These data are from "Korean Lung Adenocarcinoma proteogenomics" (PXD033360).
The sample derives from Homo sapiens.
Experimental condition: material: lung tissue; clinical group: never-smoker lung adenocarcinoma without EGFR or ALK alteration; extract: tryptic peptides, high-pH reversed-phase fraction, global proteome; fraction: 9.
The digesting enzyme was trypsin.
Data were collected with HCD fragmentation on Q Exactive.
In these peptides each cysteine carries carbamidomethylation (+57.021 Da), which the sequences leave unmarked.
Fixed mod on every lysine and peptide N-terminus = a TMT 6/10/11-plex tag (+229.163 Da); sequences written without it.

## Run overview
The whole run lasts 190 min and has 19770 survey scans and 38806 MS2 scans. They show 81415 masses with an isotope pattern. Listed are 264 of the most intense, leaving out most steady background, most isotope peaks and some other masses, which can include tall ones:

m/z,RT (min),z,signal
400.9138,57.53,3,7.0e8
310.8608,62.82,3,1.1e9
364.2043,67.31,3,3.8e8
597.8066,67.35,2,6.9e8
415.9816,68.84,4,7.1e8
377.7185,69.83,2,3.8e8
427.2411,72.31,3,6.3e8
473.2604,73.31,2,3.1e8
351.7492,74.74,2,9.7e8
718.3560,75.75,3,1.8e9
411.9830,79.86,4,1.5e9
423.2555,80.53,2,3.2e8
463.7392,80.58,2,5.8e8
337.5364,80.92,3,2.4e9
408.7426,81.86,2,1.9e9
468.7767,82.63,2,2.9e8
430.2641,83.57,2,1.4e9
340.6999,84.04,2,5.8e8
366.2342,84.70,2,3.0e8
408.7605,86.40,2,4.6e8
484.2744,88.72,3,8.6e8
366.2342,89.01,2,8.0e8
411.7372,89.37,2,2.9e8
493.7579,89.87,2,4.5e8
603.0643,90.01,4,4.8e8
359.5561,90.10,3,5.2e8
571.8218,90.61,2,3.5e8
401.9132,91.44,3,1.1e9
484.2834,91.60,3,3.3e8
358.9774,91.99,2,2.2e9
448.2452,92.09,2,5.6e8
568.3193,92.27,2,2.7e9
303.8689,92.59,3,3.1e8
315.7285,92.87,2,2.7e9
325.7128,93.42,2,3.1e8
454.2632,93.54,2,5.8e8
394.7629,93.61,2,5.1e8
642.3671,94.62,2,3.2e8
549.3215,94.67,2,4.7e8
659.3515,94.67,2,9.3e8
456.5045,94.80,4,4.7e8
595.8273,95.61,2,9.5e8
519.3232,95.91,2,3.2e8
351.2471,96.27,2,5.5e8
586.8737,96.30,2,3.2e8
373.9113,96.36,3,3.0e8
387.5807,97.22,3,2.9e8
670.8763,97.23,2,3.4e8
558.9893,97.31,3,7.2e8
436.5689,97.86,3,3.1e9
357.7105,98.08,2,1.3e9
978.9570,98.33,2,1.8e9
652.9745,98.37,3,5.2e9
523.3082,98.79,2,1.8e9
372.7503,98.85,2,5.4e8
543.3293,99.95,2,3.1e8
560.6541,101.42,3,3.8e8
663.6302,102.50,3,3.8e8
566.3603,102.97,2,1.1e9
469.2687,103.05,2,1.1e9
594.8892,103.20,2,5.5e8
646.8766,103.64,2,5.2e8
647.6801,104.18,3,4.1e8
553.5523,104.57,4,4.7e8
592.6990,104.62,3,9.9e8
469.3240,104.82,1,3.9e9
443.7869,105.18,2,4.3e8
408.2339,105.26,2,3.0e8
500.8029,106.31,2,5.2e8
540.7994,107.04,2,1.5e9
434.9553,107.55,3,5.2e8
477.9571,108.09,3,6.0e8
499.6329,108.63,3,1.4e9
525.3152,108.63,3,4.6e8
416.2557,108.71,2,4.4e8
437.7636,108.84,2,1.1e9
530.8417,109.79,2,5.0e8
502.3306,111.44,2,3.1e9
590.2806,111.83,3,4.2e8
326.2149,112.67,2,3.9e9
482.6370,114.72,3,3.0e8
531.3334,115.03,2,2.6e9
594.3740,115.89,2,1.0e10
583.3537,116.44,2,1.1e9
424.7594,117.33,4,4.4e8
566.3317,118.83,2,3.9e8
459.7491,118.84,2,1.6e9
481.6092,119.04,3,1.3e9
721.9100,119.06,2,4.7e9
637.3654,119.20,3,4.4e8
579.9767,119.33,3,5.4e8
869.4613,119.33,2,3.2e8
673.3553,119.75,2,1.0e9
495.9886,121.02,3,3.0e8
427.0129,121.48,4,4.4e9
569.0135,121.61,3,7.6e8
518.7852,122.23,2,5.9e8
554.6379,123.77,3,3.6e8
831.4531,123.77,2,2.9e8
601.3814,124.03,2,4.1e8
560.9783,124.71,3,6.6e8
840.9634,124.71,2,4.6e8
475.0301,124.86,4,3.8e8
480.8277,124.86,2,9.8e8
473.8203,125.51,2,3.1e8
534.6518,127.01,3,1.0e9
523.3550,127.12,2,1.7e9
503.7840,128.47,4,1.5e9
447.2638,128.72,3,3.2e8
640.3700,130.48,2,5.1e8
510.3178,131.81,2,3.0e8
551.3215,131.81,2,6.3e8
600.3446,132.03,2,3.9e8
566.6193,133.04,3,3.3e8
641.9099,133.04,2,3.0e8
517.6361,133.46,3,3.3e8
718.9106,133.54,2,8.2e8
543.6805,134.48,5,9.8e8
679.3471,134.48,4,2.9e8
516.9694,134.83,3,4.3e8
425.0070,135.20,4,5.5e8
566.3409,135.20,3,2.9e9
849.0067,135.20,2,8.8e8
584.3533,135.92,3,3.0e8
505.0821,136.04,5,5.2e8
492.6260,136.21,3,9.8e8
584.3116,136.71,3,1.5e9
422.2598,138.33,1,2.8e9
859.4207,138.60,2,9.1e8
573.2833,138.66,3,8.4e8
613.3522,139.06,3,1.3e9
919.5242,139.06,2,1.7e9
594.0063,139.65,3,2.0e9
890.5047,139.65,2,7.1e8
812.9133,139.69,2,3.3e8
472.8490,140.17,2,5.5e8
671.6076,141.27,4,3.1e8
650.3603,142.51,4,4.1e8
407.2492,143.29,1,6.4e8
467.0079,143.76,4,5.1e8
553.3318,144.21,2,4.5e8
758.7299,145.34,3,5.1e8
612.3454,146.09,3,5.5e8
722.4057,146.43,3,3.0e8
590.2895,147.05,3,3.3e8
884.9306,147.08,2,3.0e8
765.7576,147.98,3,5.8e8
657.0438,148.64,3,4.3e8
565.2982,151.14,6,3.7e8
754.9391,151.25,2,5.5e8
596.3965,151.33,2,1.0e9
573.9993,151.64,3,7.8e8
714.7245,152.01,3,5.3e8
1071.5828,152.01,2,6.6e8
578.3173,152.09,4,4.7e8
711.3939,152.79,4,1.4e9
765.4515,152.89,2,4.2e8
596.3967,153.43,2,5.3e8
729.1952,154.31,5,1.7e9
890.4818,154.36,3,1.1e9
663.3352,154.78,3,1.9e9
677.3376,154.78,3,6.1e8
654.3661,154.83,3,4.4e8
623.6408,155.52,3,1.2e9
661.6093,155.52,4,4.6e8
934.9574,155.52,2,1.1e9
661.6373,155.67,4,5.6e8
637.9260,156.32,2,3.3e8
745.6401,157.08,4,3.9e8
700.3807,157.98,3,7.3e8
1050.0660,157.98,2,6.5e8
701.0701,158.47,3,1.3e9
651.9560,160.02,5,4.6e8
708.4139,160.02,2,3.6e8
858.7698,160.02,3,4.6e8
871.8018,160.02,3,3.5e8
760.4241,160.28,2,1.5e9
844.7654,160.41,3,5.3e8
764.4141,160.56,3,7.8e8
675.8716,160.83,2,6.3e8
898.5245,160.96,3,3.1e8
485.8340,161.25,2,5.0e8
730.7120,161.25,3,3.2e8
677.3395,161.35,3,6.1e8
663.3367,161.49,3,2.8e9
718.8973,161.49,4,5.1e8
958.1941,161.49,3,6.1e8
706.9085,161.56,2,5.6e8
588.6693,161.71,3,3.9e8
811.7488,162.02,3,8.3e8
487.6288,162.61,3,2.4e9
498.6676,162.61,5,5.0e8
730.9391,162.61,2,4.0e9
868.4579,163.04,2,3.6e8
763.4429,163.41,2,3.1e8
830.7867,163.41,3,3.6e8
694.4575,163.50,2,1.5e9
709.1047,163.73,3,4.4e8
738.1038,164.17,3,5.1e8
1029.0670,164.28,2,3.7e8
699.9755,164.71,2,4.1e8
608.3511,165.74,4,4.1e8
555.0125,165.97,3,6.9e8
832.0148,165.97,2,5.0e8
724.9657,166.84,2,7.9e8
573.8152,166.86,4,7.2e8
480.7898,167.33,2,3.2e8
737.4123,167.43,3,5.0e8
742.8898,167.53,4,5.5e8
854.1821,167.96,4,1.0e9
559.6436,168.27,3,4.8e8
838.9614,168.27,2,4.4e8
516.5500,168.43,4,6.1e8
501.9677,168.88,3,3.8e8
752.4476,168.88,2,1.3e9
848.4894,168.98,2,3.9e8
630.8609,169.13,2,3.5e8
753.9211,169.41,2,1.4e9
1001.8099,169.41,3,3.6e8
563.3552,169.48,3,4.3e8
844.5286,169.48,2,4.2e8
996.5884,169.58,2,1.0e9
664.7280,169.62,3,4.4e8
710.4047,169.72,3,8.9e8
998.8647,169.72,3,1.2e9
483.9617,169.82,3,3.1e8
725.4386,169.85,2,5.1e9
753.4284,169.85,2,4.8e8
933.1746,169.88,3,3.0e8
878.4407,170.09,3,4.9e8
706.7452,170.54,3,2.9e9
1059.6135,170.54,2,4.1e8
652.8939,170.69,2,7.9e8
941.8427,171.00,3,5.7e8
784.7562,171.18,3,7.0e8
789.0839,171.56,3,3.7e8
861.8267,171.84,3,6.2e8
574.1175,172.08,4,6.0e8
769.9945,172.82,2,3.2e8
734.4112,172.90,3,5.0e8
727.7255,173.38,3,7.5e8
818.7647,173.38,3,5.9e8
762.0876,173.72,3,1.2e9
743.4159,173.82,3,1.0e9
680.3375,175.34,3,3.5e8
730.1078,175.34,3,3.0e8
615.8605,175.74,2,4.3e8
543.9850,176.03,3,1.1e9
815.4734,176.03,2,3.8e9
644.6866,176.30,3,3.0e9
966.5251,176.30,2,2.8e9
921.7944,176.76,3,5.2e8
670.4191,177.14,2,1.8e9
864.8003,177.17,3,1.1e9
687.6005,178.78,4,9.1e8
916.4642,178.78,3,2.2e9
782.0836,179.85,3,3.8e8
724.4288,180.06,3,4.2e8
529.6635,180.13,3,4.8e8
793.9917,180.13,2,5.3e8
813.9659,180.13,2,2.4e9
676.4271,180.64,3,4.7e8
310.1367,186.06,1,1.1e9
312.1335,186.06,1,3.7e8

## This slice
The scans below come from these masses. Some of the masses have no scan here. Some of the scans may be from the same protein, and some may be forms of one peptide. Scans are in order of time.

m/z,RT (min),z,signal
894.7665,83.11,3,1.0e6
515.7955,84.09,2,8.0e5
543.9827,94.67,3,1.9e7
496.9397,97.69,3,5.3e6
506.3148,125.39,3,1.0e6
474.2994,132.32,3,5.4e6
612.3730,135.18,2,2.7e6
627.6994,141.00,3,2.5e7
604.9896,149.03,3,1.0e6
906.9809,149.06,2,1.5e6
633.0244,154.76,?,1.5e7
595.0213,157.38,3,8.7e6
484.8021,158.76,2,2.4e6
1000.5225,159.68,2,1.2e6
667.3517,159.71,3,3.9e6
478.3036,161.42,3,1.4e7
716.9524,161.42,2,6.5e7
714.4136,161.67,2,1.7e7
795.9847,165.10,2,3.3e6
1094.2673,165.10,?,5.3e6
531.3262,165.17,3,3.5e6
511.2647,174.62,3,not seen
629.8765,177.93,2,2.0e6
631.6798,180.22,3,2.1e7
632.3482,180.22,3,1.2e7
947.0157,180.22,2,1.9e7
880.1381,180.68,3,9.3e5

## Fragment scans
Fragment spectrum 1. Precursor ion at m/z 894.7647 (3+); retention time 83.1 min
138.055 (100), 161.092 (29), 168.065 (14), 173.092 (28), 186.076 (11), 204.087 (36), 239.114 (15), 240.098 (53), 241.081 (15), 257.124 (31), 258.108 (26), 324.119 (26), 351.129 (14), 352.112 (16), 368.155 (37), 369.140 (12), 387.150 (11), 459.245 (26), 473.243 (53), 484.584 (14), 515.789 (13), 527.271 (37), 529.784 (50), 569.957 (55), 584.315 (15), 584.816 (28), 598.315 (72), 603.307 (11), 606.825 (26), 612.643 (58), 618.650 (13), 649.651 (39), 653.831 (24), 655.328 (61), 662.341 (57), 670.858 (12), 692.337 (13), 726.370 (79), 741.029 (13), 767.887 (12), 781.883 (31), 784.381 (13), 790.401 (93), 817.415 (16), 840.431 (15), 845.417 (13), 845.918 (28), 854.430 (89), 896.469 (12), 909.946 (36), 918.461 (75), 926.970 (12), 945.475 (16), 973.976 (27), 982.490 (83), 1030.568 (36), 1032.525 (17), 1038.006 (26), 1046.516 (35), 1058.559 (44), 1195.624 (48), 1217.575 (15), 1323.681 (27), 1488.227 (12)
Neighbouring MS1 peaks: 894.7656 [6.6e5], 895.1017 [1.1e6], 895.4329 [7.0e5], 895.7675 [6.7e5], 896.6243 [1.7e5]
Leading candidate: RAACEQLHQQQQQQQEETAAA
Reliability: 0.99
Not ruled out: none
Protein: Transcriptional activator protein Pur-alpha (PURA, Q00577)
Peak labels: y2 at 161.092; b5 at 817.415; b6 at 945.475; b6^2 at 473.243; b7 at 1058.559; b7^2 at 529.784; b8 at 1195.624; b8^2 at 598.315; b9 at 1323.681; b9^2 at 662.341; b10^2 at 726.370; b11^2 at 790.401; b12^2 at 854.430; b13^2 at 918.461; b14^2 at 982.490; b15^2 at 1046.516; b9-17^2 at 653.831; b11-17^2 at 781.883; b12-18^2 at 845.417; b12-17^2 at 845.918; b13-17^2 at 909.946; b14-17^2 at 973.976; b15-17^2 at 1038.006; b18-17^2 at 1217.575; a7 at 1030.568; internal TA at 173.092; internal EQ-18 at 240.098; internal QQ at 257.124; internal EQ at 258.108; internal QEE-18 at 369.140; internal QEE at 387.150

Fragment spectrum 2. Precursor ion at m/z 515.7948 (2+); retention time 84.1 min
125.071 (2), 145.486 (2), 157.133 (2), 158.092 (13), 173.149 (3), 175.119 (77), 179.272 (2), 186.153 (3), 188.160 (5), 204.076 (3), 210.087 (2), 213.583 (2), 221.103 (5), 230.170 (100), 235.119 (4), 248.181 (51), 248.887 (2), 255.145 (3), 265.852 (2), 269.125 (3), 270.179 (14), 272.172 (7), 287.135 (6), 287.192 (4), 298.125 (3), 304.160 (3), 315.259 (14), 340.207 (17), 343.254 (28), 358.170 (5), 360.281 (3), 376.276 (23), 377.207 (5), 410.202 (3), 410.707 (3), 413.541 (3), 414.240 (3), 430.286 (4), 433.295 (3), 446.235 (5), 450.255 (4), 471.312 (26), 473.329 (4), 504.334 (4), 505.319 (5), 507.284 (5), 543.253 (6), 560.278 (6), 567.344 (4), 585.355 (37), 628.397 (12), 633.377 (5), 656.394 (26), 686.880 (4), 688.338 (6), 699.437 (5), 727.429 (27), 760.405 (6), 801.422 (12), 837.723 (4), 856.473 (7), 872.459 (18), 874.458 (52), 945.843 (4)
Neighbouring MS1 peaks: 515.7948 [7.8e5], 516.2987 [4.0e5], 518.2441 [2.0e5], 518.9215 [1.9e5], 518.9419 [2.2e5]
Leading candidate: LQNAAER
Reliability: 0.99
Not ruled out: none
Protein: Cytoplasmic dynein 2 heavy chain 1 (DYNC2H1, Q8NCM8)
Peak labels: y1 at 175.119; y2 at 304.160; y4 at 446.235; y5 at 560.278; y6 at 688.338; b1 at 343.254; b2 at 471.312; b3 at 585.355; b4 at 656.394; b5 at 727.429; b6 at 856.473; y1-17 at 158.092; y2-17 at 287.135; y3-17 at 358.170; y5-17 at 543.253; b3-18 at 567.344; a1 at 315.259; a4 at 628.397; a5 at 699.437; prec-17^2 at 507.284; whole tag at 230.170

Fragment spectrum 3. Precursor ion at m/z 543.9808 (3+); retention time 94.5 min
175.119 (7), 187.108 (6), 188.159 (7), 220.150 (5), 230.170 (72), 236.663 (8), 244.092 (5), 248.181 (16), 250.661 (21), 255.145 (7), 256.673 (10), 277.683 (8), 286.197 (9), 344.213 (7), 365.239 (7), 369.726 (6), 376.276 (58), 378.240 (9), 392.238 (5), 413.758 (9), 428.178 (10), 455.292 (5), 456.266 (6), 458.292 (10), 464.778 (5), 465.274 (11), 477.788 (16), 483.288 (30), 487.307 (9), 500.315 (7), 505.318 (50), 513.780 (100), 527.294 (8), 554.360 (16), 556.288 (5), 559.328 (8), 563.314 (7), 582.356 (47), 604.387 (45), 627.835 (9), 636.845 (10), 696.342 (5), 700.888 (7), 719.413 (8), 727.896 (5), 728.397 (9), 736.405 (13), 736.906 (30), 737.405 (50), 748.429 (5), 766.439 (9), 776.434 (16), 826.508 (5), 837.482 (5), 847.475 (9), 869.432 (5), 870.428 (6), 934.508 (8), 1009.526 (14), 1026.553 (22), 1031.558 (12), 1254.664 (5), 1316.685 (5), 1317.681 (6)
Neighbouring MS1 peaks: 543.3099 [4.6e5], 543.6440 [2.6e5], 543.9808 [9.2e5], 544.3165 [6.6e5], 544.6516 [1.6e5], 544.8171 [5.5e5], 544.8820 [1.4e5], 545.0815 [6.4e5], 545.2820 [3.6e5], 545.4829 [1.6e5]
Leading candidate: NRVPSAGDVEK
Reliability: 0.99
Not ruled out: none
Protein: Mitochondrial import receptor subunit TOM34 (TOMM34, Q15785)
Peak labels: y1 at 376.276; y2 at 505.318; y3 at 604.387; y4 at 719.413; y5 at 776.434; y6 at 847.475; y7 at 934.508; y8 at 1031.558; b1 at 344.213; b2 at 500.315; b2^2 at 250.661; b5^2 at 392.238; b7^2 at 456.266; b8 at 1026.553; b8^2 at 513.780; b9^2 at 563.314; b10 at 1254.664; b10^2 at 627.835; y2-18 at 487.307; b2-17 at 483.288; b3-17 at 582.356; b5-17 at 766.439; b6-17 at 837.482; b8-17 at 1009.526; internal AGD at 244.092; internal PSAGD at 428.178; whole tag at 230.170

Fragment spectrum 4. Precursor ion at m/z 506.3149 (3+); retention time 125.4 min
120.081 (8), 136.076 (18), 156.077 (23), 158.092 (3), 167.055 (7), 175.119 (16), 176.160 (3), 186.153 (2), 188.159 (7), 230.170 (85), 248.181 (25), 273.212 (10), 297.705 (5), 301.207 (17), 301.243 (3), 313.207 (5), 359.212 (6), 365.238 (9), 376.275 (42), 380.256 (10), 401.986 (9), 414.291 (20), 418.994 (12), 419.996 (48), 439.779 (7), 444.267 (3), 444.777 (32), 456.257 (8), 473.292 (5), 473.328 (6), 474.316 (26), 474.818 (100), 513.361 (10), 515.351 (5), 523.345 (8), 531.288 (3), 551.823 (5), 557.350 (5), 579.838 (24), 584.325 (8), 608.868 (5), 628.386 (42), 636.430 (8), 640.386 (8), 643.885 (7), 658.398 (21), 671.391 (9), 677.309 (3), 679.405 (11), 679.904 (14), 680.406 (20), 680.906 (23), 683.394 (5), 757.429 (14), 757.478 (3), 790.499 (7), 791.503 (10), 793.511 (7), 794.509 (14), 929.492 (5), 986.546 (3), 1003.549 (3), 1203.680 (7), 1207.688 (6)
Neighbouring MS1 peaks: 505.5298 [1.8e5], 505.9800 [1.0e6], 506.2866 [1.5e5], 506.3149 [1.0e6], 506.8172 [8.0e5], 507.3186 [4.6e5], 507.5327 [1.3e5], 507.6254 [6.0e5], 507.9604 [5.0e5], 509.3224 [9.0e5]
Leading candidate: ALVDELNRK selected as M+1
Reliability: 0.99
Not ruled out: none
Protein: Cytoplasmic dynein 2 heavy chain 1 (DYNC2H1, Q8NCM8)
Peak labels: y1 at 376.275; y4^2 at 380.256; y5^2 at 444.777; y7^2 at 551.823; b1 at 301.207; b2 at 414.291; b3 at 513.361; b4 at 628.386; b5 at 757.429; y2-17 at 515.351; y6-17 at 986.546; a1 at 273.212; whole tag at 230.170

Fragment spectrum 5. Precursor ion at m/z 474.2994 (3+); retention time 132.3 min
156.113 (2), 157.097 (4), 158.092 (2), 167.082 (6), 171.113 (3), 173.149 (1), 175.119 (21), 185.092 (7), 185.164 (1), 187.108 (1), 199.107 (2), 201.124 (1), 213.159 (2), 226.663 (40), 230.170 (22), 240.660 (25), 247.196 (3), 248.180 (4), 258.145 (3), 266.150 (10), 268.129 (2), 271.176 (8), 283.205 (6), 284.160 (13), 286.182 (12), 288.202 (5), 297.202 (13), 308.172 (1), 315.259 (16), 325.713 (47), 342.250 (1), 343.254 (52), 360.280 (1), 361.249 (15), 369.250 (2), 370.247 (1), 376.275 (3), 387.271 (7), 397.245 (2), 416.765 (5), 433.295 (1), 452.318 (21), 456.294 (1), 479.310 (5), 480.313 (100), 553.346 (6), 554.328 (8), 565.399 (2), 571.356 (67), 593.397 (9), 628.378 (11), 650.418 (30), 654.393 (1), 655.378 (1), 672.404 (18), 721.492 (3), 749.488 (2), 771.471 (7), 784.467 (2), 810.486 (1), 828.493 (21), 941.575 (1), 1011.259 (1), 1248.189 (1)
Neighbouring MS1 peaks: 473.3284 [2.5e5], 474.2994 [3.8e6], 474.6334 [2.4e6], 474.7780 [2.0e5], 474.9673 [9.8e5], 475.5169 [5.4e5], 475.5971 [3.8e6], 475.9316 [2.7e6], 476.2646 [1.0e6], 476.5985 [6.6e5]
Leading candidate: LHLGVTPSVIR
Reliability: 0.99
Not ruled out: none
Protein: Tripeptidyl-peptidase 1 (TPP1, O14773)
Peak labels: y1 at 175.119; y2 at 288.202; y3 at 387.271; y5 at 571.356; y5^2 at 286.182; y6 at 672.404; y7 at 771.471; y8 at 828.493; y9 at 941.575; b1 at 343.254; b2 at 480.313; b2^2 at 240.660; b3 at 593.397; b3^2 at 297.202; b4 at 650.418; b4^2 at 325.713; b5 at 749.488; y1-17 at 158.092; y2-17 at 271.176; y3-17 at 370.247; y4-18 at 456.294; y5-18 at 553.346; y5-17 at 554.328; y6-18 at 654.393; y6-17 at 655.378; y8-18 at 810.486; b6-18^2 at 416.765; a1 at 315.259; a2 at 452.318; a3 at 565.399; a5 at 721.492; internal GV at 157.097; internal PS-18 at 167.082; internal LG at 171.113; internal PS at 185.092; internal VI-28 at 185.164; internal SV at 187.108; internal TP at 199.107; internal VT at 201.124; internal VI at 213.159; internal GVT at 258.145; internal PSV-18 at 266.150; internal PSV at 284.160; internal HLG at 308.172; internal PSVI at 397.245; whole tag at 230.170

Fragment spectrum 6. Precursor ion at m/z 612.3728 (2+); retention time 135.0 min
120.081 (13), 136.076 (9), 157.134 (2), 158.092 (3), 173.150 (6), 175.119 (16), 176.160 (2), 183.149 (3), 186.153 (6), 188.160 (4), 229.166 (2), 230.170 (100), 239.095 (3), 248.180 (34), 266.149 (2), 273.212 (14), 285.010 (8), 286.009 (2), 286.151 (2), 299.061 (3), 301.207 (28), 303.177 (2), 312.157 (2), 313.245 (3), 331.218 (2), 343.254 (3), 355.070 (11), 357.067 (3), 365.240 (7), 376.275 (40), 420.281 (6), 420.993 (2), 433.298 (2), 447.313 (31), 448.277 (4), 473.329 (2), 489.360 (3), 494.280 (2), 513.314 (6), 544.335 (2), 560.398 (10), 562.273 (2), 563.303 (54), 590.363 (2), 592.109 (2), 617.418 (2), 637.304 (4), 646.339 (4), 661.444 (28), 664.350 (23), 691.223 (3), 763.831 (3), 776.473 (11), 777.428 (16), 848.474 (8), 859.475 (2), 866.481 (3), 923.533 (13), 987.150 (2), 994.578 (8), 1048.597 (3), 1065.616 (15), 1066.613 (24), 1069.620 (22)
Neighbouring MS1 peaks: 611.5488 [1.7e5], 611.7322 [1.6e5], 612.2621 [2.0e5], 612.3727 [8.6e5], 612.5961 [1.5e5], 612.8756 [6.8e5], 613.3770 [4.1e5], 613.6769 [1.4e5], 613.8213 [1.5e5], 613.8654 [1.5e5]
Leading candidate: AFDTLAK
Reliability: 0.99
Not ruled out: none
Protein: Nuclear receptor subfamily 2 group C member 1 (NR2C1, P13056) (or a close relative)
Peak labels: y1 at 376.275; y2 at 447.313; y3 at 560.398; y4 at 661.444; y5 at 776.473; y6 at 923.533; b1 at 301.207; b2 at 448.277; b3 at 563.303; b4 at 664.350; b5 at 777.428; b6 at 848.474; b4-18 at 646.339; a1 at 273.212; a2 at 420.281; F immonium at 120.081; whole tag at 230.170

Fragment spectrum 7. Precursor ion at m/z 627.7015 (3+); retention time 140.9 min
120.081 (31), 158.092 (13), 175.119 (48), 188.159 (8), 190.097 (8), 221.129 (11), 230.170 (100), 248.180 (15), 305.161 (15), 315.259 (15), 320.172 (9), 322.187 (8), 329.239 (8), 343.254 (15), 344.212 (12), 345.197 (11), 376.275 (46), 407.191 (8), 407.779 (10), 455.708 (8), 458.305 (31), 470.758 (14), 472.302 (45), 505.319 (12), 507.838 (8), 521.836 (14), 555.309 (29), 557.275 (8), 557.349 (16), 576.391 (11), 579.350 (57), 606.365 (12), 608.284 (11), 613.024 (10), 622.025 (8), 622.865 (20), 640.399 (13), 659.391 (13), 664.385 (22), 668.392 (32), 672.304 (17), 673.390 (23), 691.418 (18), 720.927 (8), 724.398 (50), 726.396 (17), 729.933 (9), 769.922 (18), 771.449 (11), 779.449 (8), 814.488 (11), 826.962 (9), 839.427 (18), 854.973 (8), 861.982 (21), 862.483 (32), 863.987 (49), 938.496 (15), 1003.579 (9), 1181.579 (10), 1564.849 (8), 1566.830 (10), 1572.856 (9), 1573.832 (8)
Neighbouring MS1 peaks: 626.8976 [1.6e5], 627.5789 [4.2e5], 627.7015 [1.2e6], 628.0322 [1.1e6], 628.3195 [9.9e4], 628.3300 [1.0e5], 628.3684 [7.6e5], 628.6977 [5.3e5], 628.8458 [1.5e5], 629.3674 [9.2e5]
Leading candidate: IKNEVDSTLTFR
Reliability: 0.99
Not ruled out: none
Protein: Succinate dehydrogenase [ubiquinone] iron-sulfur subunit, mitochondrial (SDHB, P21912)
Peak labels: y1 at 175.119; y2 at 322.187; y6 at 724.398; y7 at 839.427; y8 at 938.496; y10 at 1181.579; y11^2 at 769.922; b1 at 343.254; b3^2 at 407.779; b4^2 at 472.302; b5^2 at 521.836; b6^2 at 579.350; b7^2 at 622.865; b8^2 at 673.390; b9^2 at 729.933; y1-17 at 158.092; y2-17 at 305.161; b8-18^2 at 664.385; b9-18^2 at 720.927; b10-18^2 at 771.449; a1 at 315.259; prec-17^3 at 622.025; F immonium at 120.081; whole tag at 230.170

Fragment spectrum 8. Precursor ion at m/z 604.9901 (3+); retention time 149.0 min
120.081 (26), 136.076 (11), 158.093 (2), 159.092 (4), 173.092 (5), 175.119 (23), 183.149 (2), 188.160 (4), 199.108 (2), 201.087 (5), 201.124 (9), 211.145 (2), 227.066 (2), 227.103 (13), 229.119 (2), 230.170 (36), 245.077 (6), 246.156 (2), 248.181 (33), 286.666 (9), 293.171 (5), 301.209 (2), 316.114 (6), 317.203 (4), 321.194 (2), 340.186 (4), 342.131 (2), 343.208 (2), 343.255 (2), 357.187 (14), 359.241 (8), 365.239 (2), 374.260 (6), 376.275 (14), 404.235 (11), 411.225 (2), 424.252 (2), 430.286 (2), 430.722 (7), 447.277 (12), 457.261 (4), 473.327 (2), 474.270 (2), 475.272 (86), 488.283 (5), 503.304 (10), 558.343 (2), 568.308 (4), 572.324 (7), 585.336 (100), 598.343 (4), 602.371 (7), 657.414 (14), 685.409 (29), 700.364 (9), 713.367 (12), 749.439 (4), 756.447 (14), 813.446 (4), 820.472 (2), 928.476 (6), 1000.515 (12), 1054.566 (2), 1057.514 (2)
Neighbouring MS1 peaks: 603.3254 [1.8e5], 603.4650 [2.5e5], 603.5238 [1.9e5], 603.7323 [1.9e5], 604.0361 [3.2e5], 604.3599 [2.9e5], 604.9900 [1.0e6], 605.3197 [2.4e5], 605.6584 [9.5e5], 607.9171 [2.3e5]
Leading candidate: SSAPLAEDIDPELAR
Reliability: 0.99
Not ruled out: none
Protein: Hepatocyte growth factor-regulated tyrosine kinase substrate (HGS, O14964)
Peak labels: y1 at 175.119; y2 at 246.156; y3 at 359.241; y4 at 488.283; y5 at 585.336; y5^2 at 293.171; y6 at 700.364; y7 at 813.446; y8 at 928.476; y9 at 1057.514; b1 at 317.203; b2 at 404.235; b3 at 475.272; b4 at 572.324; b5 at 685.409; b6 at 756.447; b8 at 1000.515; y1-17 at 158.093; y5-17 at 568.308; b3-18 at 457.261; a3 at 447.277; a5 at 657.414; internal AE-28 at 173.092; internal PL-28 at 183.149; internal PE-28 at 199.108; internal AE at 201.087; internal DI-28 at 201.124; internal PL at 211.145; internal ED-18 at 227.066; internal PE at 227.103; internal DI at 229.119; internal ED at 245.077; internal AED at 316.114; internal PEL at 340.186; internal DPE at 342.131; internal PLAE at 411.225; whole tag at 230.170

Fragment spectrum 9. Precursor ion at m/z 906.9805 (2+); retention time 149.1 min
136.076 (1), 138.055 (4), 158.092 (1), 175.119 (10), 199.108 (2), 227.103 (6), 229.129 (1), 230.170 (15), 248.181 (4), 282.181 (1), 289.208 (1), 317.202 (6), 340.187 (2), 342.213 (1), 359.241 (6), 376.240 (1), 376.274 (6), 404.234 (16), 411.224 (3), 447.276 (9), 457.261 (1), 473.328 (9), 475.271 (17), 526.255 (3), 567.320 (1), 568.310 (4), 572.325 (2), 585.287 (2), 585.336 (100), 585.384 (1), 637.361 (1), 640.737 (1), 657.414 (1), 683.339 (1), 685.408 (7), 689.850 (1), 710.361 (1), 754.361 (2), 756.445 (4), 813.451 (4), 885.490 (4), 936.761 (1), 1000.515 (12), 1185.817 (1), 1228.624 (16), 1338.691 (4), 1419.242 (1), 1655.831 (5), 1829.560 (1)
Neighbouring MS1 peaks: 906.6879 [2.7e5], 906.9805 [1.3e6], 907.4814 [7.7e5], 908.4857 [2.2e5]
Same neutral mass as scan 8, in a different charge state and at about the same time. Recurring here: that scan's b4, b5, b6, b8, y1, y3, y5 and y7.
Leading candidate: SSAPLAEDIDPELAR
Reliability: 0.99
Not ruled out: none
Protein: Hepatocyte growth factor-regulated tyrosine kinase substrate (HGS, O14964)
Peak labels: y1 at 175.119; y3 at 359.241; y5 at 585.336; y7 at 813.451; y12 at 1338.691; b1 at 317.202; b2 at 404.234; b3 at 475.271; b4 at 572.325; b5 at 685.408; b6 at 756.445; b7 at 885.490; b8 at 1000.515; b10 at 1228.624; y1-17 at 158.092; y2-17 at 229.129; y3-17 at 342.213; y5-18 at 567.320; y5-17 at 568.310; y6-17 at 683.339; b3-18 at 457.261; a1 at 289.208; a2 at 376.240; a3 at 447.276; a5 at 657.414; internal PE-28 at 199.108; internal PE at 227.103; internal APL at 282.181; internal PEL at 340.187; internal PLAE at 411.224; internal PLAED at 526.255; whole tag at 230.170

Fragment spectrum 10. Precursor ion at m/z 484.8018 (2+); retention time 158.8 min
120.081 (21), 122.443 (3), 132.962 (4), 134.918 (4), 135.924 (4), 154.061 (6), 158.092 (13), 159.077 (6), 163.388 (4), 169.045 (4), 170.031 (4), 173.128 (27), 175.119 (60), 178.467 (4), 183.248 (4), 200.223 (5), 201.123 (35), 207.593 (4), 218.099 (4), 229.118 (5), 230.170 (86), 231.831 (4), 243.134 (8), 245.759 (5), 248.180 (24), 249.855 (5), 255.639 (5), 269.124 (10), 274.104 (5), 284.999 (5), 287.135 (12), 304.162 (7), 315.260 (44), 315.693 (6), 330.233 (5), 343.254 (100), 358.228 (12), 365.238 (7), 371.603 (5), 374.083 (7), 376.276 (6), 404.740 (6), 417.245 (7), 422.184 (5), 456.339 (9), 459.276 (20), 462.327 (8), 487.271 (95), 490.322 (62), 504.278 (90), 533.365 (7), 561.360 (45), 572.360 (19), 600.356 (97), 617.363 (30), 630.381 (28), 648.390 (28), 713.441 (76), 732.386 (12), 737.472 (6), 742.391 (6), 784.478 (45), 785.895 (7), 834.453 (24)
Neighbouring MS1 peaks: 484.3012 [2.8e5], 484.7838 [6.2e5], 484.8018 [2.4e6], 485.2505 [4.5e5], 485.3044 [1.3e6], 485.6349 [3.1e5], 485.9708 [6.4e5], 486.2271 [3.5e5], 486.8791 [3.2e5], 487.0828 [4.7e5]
Leading candidate: not identified

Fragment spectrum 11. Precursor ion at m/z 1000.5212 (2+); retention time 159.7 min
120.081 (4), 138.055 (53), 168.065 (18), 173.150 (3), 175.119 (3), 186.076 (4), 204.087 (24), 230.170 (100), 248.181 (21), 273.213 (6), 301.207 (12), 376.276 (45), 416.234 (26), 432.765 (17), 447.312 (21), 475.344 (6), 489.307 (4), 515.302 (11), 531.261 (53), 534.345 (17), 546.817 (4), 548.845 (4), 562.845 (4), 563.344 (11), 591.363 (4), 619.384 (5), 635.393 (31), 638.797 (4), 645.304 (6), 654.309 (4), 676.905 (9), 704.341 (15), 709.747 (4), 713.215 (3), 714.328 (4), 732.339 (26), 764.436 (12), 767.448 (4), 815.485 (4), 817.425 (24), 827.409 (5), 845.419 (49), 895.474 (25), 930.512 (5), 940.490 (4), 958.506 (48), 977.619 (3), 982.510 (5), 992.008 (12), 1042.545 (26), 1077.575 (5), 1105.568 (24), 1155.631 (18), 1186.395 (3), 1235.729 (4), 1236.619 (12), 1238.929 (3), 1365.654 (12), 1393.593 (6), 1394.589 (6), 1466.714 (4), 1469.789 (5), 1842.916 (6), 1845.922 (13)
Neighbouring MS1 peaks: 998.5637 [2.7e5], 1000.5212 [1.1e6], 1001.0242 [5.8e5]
Leading candidate: ADDNSLLFMETSAK
Reliability: 0.99
Not ruled out: none
Protein: Ras-related protein Rab-5A (RAB5A, P20339) (or a close relative)
Peak labels: y1 at 376.276; y2 at 447.312; y3 at 534.345; y4 at 635.393; y5 at 764.436; y6 at 895.474; y7 at 1042.545; y8 at 1155.631; y11 at 1469.789; b1 at 301.207; b2 at 416.234; b3 at 531.261; b4 at 645.304; b5 at 732.339; b6 at 845.419; b7 at 958.506; b8 at 1105.568; b9 at 1236.619; b10 at 1365.654; b11 at 1466.714; b5-18 at 714.328; b6-18 at 827.409; b7-18 at 940.490; a1 at 273.213; a5 at 704.341; a6 at 817.425; a7 at 930.512; a8 at 1077.575; prec-17^2 at 992.008; F immonium at 120.081; whole tag at 230.170

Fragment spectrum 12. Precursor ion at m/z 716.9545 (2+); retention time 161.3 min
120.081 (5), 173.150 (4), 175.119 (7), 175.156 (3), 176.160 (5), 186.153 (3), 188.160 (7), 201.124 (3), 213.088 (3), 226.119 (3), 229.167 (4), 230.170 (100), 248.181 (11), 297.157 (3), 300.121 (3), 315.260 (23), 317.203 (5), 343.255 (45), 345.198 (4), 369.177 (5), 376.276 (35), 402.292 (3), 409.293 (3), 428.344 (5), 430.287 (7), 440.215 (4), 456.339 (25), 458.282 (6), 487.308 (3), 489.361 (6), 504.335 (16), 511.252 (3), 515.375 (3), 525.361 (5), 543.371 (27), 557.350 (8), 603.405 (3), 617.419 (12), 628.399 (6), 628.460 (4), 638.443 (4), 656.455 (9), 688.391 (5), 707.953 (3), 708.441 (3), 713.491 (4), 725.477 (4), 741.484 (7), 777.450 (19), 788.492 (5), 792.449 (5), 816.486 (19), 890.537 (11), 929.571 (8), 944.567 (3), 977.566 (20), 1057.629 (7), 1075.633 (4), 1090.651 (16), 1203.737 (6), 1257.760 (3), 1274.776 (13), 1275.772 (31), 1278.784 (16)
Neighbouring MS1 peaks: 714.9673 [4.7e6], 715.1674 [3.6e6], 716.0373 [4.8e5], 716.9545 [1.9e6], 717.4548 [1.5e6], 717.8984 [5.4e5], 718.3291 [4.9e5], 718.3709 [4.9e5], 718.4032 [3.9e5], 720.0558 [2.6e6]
Leading candidate: LLSLCLQK
Reliability: 0.99
Not ruled out: none
Protein: STE20/SPS1-related proline-alanine-rich protein kinase (STK39, Q9UEW8)
Peak labels: y1 at 376.276; y2 at 504.335; y3 at 617.419; y4 at 777.450; y5 at 890.537; y6 at 977.566; y7 at 1090.651; b1 at 343.255; b2 at 456.339; b3 at 543.371; b4 at 656.455; b5 at 816.486; b6 at 929.571; b7 at 1057.629; y2-17 at 487.308; b3-18 at 525.361; b4-18 at 638.443; a1 at 315.260; a2 at 428.344; a3 at 515.375; a4 at 628.460; a5 at 788.492; prec-18^2 at 707.953; prec-17^2 at 708.441; internal LS at 201.124; whole tag at 230.170

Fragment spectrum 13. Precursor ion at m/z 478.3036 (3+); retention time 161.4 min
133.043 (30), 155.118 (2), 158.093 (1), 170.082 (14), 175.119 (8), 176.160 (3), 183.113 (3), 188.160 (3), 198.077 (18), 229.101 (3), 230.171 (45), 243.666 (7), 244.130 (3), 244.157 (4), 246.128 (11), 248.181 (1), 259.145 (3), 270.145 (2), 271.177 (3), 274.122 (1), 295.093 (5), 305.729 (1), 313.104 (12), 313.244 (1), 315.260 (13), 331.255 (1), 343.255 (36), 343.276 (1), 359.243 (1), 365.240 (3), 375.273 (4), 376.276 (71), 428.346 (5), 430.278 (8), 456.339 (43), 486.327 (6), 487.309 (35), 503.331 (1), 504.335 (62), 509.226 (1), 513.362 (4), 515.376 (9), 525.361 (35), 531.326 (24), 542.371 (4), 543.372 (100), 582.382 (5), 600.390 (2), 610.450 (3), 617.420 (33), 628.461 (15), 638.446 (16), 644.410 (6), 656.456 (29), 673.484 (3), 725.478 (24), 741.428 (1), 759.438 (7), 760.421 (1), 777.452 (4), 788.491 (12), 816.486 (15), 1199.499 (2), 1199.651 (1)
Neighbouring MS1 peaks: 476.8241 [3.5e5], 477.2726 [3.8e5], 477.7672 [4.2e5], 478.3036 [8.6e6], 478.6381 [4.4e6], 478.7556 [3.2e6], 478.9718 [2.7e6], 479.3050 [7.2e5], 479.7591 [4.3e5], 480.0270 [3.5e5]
The same neutral mass as scan 12, in a different charge state and at about the same time. Shared peaks include that scan's b2, b3, b4, b5, y1, y2, y3 and y4.
Leading candidate: LLSLCLQK
Reliability: 0.99
Not ruled out: none
Protein: STE20/SPS1-related proline-alanine-rich protein kinase (STK39, Q9UEW8)
Peak labels: y1 at 376.276; y2 at 504.335; y3 at 617.420; y4 at 777.452; b1 at 343.255; b2 at 456.339; b3 at 543.372; b4 at 656.456; b5 at 816.486; y2-18 at 486.327; y2-17 at 487.309; y2-17^2 at 244.157; y3-17 at 600.390; y4-18 at 759.438; y4-17 at 760.421; b3-18 at 525.361; b4-18 at 638.446; a1 at 315.260; a2 at 428.346; a3 at 515.376; a4 at 628.461; a5 at 788.491; internal LC-28 at 246.128; internal LC at 274.122; C(cam) immonium at 133.043; whole tag at 230.171

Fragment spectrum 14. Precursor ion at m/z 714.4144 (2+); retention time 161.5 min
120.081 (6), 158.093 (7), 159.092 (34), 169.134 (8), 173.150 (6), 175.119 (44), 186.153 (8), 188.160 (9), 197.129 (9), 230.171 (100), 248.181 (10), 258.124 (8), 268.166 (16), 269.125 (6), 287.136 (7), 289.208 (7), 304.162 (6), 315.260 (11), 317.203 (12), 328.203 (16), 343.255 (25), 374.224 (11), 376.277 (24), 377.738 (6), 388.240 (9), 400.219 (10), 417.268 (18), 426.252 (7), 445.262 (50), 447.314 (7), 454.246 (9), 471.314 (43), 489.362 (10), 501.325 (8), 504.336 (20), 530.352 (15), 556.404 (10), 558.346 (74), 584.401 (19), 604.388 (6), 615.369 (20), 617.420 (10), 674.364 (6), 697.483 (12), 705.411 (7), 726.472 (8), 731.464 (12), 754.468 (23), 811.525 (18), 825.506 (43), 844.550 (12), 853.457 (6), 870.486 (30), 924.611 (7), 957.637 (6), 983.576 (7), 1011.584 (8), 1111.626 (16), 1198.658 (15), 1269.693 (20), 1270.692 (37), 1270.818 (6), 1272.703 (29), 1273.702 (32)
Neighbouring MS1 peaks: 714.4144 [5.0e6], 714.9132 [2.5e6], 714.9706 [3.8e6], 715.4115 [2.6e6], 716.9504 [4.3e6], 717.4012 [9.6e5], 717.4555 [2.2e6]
Leading candidate: SGALPVAWLER
Reliability: 0.99
Not ruled out: none
Protein: GPI-anchor transamidase component GPAA1 (GPAA1, O43292)
Peak labels: y1 at 175.119; y2 at 304.162; y5 at 674.364; y7 at 870.486; y8 at 983.576; y10 at 1111.626; b1 at 317.203; b2 at 374.224; b3 at 445.262; b4 at 558.346; b6 at 754.468; b7 at 825.506; b8 at 1011.584; y1-17 at 158.093; y2-17 at 287.136; y3-17 at 400.219; y7-17 at 853.457; a1 at 289.208; a3 at 417.268; a4 at 530.352; a6 at 726.472; prec-18^2 at 705.411; internal PVA at 268.166; internal PVAW at 454.246; W immonium at 159.092; whole tag at 230.171

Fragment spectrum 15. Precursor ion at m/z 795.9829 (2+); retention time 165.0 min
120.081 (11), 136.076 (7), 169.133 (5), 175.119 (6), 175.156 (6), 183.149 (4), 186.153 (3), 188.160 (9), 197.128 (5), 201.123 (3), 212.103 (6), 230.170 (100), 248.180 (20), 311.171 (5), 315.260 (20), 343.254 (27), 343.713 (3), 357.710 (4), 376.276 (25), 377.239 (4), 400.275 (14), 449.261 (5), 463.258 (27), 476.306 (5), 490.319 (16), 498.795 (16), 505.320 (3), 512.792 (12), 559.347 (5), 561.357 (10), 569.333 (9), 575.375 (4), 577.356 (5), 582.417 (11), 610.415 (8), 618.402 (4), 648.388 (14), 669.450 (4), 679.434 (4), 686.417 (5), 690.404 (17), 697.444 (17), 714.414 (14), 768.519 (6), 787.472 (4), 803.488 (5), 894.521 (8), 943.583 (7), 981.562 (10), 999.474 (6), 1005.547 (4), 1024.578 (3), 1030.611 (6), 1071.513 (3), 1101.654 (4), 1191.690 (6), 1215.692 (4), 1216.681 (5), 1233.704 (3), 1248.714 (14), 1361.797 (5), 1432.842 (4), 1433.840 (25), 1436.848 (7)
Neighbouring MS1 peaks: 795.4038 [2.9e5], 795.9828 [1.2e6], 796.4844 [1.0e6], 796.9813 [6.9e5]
Leading candidate: LGPLSVFSANK
Reliability: 0.99
Not ruled out: none
Protein: Rhophilin-2 (RHPN2, Q8IUC4)
Peak labels: y1 at 376.276; y2 at 490.319; y3 at 561.357; y4 at 648.388; y6 at 894.521; y7 at 981.562; y9 at 1191.690; y10 at 1248.714; b1 at 343.254; b2 at 400.275; b4 at 610.415; b5 at 697.444; b7 at 943.583; b8 at 1030.611; b9 at 1101.654; b10 at 1215.692; b5-18 at 679.434; a1 at 315.260; a4 at 582.417; a5 at 669.450; prec-17^2 at 787.472; F immonium at 120.081; whole tag at 230.170

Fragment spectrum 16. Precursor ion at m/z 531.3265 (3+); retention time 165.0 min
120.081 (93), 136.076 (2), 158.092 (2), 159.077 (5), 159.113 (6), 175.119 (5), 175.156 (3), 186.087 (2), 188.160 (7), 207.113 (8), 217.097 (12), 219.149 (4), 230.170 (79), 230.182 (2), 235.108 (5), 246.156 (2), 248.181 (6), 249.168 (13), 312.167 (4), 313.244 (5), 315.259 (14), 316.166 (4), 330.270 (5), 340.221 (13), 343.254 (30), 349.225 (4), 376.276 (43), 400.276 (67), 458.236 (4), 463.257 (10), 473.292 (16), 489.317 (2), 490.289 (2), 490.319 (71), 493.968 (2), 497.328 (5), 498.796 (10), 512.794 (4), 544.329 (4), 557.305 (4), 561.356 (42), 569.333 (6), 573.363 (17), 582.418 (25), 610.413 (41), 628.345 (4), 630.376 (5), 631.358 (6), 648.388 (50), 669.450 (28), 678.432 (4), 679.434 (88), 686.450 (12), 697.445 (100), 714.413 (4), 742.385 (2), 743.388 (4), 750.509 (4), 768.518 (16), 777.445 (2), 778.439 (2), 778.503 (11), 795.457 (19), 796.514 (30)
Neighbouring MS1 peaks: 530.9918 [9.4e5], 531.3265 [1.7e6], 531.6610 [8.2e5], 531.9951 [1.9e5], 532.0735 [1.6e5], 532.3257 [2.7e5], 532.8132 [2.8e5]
Leading candidate: LGPLSVFSANK selected as M+1
Reliability: 0.99
Not ruled out: none
Protein: Rhophilin-2 (RHPN2, Q8IUC4)
Peak labels: y1 at 376.276; y2 at 490.319; y3 at 561.356; y4 at 648.388; y5 at 795.457; b1 at 343.254; b2 at 400.276; b3 at 497.328; b4 at 610.413; b5 at 697.445; b6 at 796.514; y2-17 at 473.292; y3-17 at 544.329; y4-18 at 630.376; y4-17 at 631.358; y5-18 at 777.445; b5-18 at 679.434; b6-18 at 778.503; a1 at 315.259; a4 at 582.418; a5 at 669.450; a6 at 768.518; internal AN-28 at 158.092; internal SA at 159.077; internal AN at 186.087; internal FS-28 at 207.113; internal FS-18 at 217.097; internal FS at 235.108; F immonium at 120.081; whole tag at 230.170

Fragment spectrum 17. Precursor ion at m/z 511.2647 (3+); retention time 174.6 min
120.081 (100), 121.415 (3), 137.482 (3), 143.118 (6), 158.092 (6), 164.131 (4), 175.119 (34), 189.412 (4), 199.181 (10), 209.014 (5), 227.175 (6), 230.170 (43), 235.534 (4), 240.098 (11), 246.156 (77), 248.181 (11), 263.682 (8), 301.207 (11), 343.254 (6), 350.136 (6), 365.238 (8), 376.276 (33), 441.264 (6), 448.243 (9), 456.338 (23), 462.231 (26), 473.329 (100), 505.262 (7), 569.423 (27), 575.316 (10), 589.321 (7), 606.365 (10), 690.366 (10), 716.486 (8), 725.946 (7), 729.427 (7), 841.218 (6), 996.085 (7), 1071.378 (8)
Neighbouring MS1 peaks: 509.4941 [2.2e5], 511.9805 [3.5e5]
Leading candidate: no confident match

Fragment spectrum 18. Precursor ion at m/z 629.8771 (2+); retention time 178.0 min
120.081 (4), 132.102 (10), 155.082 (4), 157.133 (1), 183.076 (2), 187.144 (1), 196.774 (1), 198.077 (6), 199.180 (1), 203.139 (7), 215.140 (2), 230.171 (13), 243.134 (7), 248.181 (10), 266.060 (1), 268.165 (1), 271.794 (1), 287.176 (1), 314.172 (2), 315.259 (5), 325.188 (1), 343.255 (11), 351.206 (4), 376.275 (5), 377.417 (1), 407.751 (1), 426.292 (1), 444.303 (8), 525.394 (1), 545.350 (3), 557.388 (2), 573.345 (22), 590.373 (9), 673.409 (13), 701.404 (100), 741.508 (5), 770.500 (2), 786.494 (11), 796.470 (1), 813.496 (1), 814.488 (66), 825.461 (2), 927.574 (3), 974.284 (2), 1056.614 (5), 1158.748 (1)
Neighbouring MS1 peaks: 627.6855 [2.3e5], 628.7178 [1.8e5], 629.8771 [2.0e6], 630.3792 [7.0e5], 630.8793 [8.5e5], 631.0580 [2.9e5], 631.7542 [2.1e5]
Leading candidate: ITEQLIEAI
Reliability: 0.99
Not ruled out: none
Protein: Calcium/calmodulin-dependent protein kinase type II subunit gamma (CAMK2G, Q13555)
Peak labels: y1 at 132.102; y2 at 203.139; b1 at 343.255; b2 at 444.303; b3 at 573.345; b4 at 701.404; b5 at 814.488; b6 at 927.574; b7 at 1056.614; y3-18 at 314.172; b2-18 at 426.292; a1 at 315.259; a3 at 545.350; a4 at 673.409; a5 at 786.494; internal IE-28 at 215.140; internal IE at 243.134; whole tag at 230.171

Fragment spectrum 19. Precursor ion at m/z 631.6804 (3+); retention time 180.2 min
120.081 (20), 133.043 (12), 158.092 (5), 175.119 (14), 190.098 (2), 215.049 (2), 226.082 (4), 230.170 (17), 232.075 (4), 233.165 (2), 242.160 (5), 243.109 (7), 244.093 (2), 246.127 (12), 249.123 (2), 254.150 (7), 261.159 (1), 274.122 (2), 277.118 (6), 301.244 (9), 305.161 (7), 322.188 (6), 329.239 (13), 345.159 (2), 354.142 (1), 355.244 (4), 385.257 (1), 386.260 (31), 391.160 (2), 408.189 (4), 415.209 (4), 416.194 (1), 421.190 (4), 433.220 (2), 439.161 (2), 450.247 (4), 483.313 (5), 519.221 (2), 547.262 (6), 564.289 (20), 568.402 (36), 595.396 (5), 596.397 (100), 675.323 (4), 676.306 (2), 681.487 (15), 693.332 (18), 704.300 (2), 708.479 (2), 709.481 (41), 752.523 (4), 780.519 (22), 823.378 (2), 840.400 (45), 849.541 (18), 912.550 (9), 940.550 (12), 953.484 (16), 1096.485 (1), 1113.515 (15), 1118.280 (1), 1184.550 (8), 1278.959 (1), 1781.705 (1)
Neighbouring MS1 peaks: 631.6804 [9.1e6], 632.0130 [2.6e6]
Leading candidate: VGPLLACLFENQFR
Reliability: 0.99
Not ruled out: none
Protein: Eosinophil peroxidase (EPX, P11678)
Peak labels: y1 at 175.119; y2 at 322.188; y3 at 450.247; y4 at 564.289; y5 at 693.332; y6 at 840.400; y7 at 953.484; y8 at 1113.515; y9 at 1184.550; b1 at 329.239; b2 at 386.260; b3 at 483.313; b4 at 596.397; b5 at 709.481; b6 at 780.519; b7 at 940.550; y1-17 at 158.092; y2-17 at 305.161; y3-17 at 433.220; y4-17 at 547.262; y5-18 at 675.323; y5-17 at 676.306; y6-17 at 823.378; y8-17 at 1096.485; a1 at 301.244; a4 at 568.402; a5 at 681.487; a6 at 752.523; a7 at 912.550; internal EN-18 at 226.082; internal AC at 232.075; internal LF-28 at 233.165; internal NQ at 243.109; internal EN at 244.093; internal CL-28 at 246.127; internal FE-28 at 249.123; internal LF at 261.159; internal CL at 274.122; internal FE at 277.118; internal LAC at 345.159; internal FEN at 391.160; internal CLF at 421.190; internal FENQ at 519.221; F immonium at 120.081; C(cam) immonium at 133.043; whole tag at 230.170

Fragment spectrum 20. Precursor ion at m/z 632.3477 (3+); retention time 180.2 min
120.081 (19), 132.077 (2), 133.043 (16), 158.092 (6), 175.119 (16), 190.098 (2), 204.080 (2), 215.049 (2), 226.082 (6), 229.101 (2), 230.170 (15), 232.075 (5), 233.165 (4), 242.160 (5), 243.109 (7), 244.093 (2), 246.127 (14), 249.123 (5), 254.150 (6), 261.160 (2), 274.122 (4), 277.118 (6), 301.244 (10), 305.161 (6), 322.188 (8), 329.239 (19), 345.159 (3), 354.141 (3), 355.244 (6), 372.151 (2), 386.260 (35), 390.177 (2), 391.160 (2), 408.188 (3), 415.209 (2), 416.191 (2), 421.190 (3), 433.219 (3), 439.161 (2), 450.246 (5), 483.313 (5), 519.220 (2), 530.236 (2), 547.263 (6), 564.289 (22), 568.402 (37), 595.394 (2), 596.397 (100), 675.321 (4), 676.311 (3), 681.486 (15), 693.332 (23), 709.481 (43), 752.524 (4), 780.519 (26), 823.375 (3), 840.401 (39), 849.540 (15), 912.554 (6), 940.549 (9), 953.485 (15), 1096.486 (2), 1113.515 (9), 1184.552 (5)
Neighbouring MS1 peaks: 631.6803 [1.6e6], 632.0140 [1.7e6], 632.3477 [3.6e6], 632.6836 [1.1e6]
Leading candidate: VGPLLACLFENQFR selected as M+2
Reliability: 0.99
Not ruled out: none
Protein: Eosinophil peroxidase (EPX, P11678)
Peak labels: y1 at 175.119; y2 at 322.188; y3 at 450.246; y4 at 564.289; y5 at 693.332; y6 at 840.401; y7 at 953.485; y8 at 1113.515; y9 at 1184.552; b1 at 329.239; b2 at 386.260; b3 at 483.313; b4 at 596.397; b5 at 709.481; b6 at 780.519; b7 at 940.549; y1-17 at 158.092; y2-17 at 305.161; y3-17 at 433.219; y4-17 at 547.263; y5-18 at 675.321; y5-17 at 676.311; y6-17 at 823.375; y8-17 at 1096.486; a1 at 301.244; a4 at 568.402; a5 at 681.486; a6 at 752.524; a7 at 912.554; internal AC-28 at 204.080; internal EN-18 at 226.082; internal AC at 232.075; internal LF-28 at 233.165; internal NQ at 243.109; internal EN at 244.093; internal CL-28 at 246.127; internal FE-28 at 249.123; internal LF at 261.160; internal CL at 274.122; internal FE at 277.118; internal LAC at 345.159; internal ENQ-18 at 354.141; internal ENQ at 372.151; internal NQF at 390.177; internal FEN at 391.160; internal CLF at 421.190; internal FENQ at 519.220; F immonium at 120.081; C(cam) immonium at 133.043; whole tag at 230.170

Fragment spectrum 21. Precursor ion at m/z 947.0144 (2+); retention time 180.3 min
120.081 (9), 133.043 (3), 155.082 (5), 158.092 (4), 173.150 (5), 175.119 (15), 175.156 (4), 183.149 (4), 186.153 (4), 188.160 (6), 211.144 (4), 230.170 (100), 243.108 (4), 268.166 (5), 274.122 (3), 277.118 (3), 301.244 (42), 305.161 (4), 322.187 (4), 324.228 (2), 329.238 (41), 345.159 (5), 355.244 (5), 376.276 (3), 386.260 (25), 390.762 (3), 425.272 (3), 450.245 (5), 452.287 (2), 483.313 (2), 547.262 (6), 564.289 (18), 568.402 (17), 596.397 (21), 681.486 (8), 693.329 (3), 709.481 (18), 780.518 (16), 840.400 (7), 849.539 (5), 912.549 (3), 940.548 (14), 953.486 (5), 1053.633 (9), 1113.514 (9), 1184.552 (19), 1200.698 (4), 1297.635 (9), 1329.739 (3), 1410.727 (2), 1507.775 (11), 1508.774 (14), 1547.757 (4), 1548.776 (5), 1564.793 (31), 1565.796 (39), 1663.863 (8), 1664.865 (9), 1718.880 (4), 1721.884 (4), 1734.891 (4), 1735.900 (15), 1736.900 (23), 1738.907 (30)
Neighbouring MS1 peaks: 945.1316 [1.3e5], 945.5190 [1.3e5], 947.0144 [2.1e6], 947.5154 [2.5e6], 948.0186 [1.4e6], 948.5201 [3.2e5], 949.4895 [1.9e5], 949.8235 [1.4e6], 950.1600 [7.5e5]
The same neutral mass as scan 19, at another charge and at about the same time. Shared peaks include that scan's y2, y3, y4, y5, y6, y7, y8 and y9.
Leading candidate: VGPLLACLFENQFR
Reliability: 0.99
Not ruled out: none
Protein: Eosinophil peroxidase (EPX, P11678)
Peak labels: y1 at 175.119; y2 at 322.187; y3 at 450.245; y4 at 564.289; y5 at 693.329; y6 at 840.400; y7 at 953.486; y8 at 1113.514; y9 at 1184.552; y10 at 1297.635; y11 at 1410.727; y12 at 1507.775; y13 at 1564.793; b1 at 329.238; b2 at 386.260; b3 at 483.313; b4 at 596.397; b5 at 709.481; b6 at 780.518; b7 at 940.548; b8 at 1053.633; b9 at 1200.698; b10 at 1329.739; y1-17 at 158.092; y2-17 at 305.161; y4-17 at 547.262; y13-17 at 1547.757; a1 at 301.244; a4 at 568.402; a5 at 681.486; a7 at 912.549; internal GP at 155.082; internal PL-28 at 183.149; internal PL at 211.144; internal NQ at 243.108; internal GPL at 268.166; internal CL at 274.122; internal FE at 277.118; internal PLL at 324.228; internal LAC at 345.159; F immonium at 120.081; C(cam) immonium at 133.043; whole tag at 230.170; y12 M+1 at 1508.774; y13 M+1 at 1565.796

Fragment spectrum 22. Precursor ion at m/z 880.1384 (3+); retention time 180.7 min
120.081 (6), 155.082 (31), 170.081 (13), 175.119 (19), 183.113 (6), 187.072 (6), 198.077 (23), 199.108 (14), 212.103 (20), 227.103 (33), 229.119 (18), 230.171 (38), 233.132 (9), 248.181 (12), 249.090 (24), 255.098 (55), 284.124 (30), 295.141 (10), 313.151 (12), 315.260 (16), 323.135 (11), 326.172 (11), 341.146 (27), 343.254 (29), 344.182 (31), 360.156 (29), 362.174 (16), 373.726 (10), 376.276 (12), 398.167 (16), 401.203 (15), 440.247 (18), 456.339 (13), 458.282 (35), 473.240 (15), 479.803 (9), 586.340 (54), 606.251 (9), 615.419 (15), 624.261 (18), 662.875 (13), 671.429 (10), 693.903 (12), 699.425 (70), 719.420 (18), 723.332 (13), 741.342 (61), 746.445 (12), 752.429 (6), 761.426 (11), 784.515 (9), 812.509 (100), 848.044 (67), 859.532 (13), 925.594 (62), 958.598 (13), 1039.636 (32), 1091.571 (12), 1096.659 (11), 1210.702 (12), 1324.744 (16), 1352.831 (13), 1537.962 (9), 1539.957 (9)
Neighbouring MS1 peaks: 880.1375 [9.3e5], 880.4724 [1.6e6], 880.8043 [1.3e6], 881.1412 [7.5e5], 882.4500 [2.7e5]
Leading candidate: LDQILLNGNNITM(+15.99)LVPGGEGPEV
Reliability: 0.99
Not ruled out: none
Protein: U6 snRNA-associated Sm-like protein LSm5 (LSM5, Q9Y4Y9)
Peak labels: y3 at 344.182; y4 at 401.203; y8 at 741.342; b1 at 343.254; b2 at 458.282; b3 at 586.340; b4 at 699.425; b5 at 812.509; b6 at 925.594; b7 at 1039.636; b8 at 1096.659; b9 at 1210.702; b10 at 1324.744; y2-18 at 229.119; y3-18 at 326.172; y8-18 at 723.332; a1 at 315.260; a4 at 671.429; a5 at 784.515; internal PG at 155.082; internal GE at 187.072; internal PE-28 at 199.108; internal PGG at 212.103; internal PE at 227.103; internal TM(+15.99) at 249.090; internal EGP at 284.124; internal PGGE at 341.146; internal ITM(+15.99) at 362.174; internal PGGEG at 398.167; whole tag at 230.171

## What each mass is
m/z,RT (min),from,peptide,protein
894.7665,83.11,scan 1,RAACEQLHQQQQQQQEETAAA,PURA
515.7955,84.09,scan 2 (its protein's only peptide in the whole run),LQNAAER,DYNC2H1 (rests on one peptide)
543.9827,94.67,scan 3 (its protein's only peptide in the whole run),NRVPSAGDVEK,TOMM34 (rests on one peptide)
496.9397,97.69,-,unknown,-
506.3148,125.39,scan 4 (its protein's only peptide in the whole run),ALVDELNRK selected as M+1,DYNC2H1 (rests on one peptide)
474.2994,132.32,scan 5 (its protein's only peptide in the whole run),LHLGVTPSVIR,TPP1 (rests on one peptide)
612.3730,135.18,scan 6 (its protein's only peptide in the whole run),AFDTLAK,NR2C1 (or a close relative) (rests on one peptide)
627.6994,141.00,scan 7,IKNEVDSTLTFR,SDHB
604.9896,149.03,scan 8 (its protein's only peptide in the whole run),SSAPLAEDIDPELAR,HGS (rests on one peptide)
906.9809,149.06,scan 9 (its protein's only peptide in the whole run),SSAPLAEDIDPELAR,HGS (rests on one peptide)
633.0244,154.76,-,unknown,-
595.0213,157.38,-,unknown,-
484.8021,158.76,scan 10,unknown,-
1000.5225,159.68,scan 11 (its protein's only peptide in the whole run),ADDNSLLFMETSAK,RAB5A (or a close relative) (rests on one peptide)
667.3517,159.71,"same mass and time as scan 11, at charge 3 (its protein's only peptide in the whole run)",ADDNSLLFMETSAK,RAB5A (or a close relative) (rests on one peptide)
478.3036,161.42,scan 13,LLSLCLQK,STK39
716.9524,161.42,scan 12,LLSLCLQK,STK39
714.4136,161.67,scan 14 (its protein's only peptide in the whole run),SGALPVAWLER,GPAA1 (rests on one peptide)
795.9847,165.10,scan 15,LGPLSVFSANK,RHPN2
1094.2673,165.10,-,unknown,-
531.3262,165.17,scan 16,LGPLSVFSANK selected as M+1,RHPN2
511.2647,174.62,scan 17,unknown,-
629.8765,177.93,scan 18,ITEQLIEAI,CAMK2G
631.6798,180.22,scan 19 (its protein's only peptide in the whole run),VGPLLACLFENQFR,EPX (rests on one peptide)
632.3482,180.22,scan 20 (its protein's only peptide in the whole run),VGPLLACLFENQFR selected as M+2,EPX (rests on one peptide)
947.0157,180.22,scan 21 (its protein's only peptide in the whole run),VGPLLACLFENQFR,EPX (rests on one peptide)
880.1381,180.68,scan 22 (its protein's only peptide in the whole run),LDQILLNGNNITM(+15.99)LVPGGEGPEV,LSM5 (rests on one peptide)

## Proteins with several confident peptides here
- Scans 2 and 4: 2 peptides of Cytoplasmic dynein 2 heavy chain 1 (DYNC2H1, Q8NCM8). These scans cover residues 678-684 and 2909-2917 of its 4307 residues.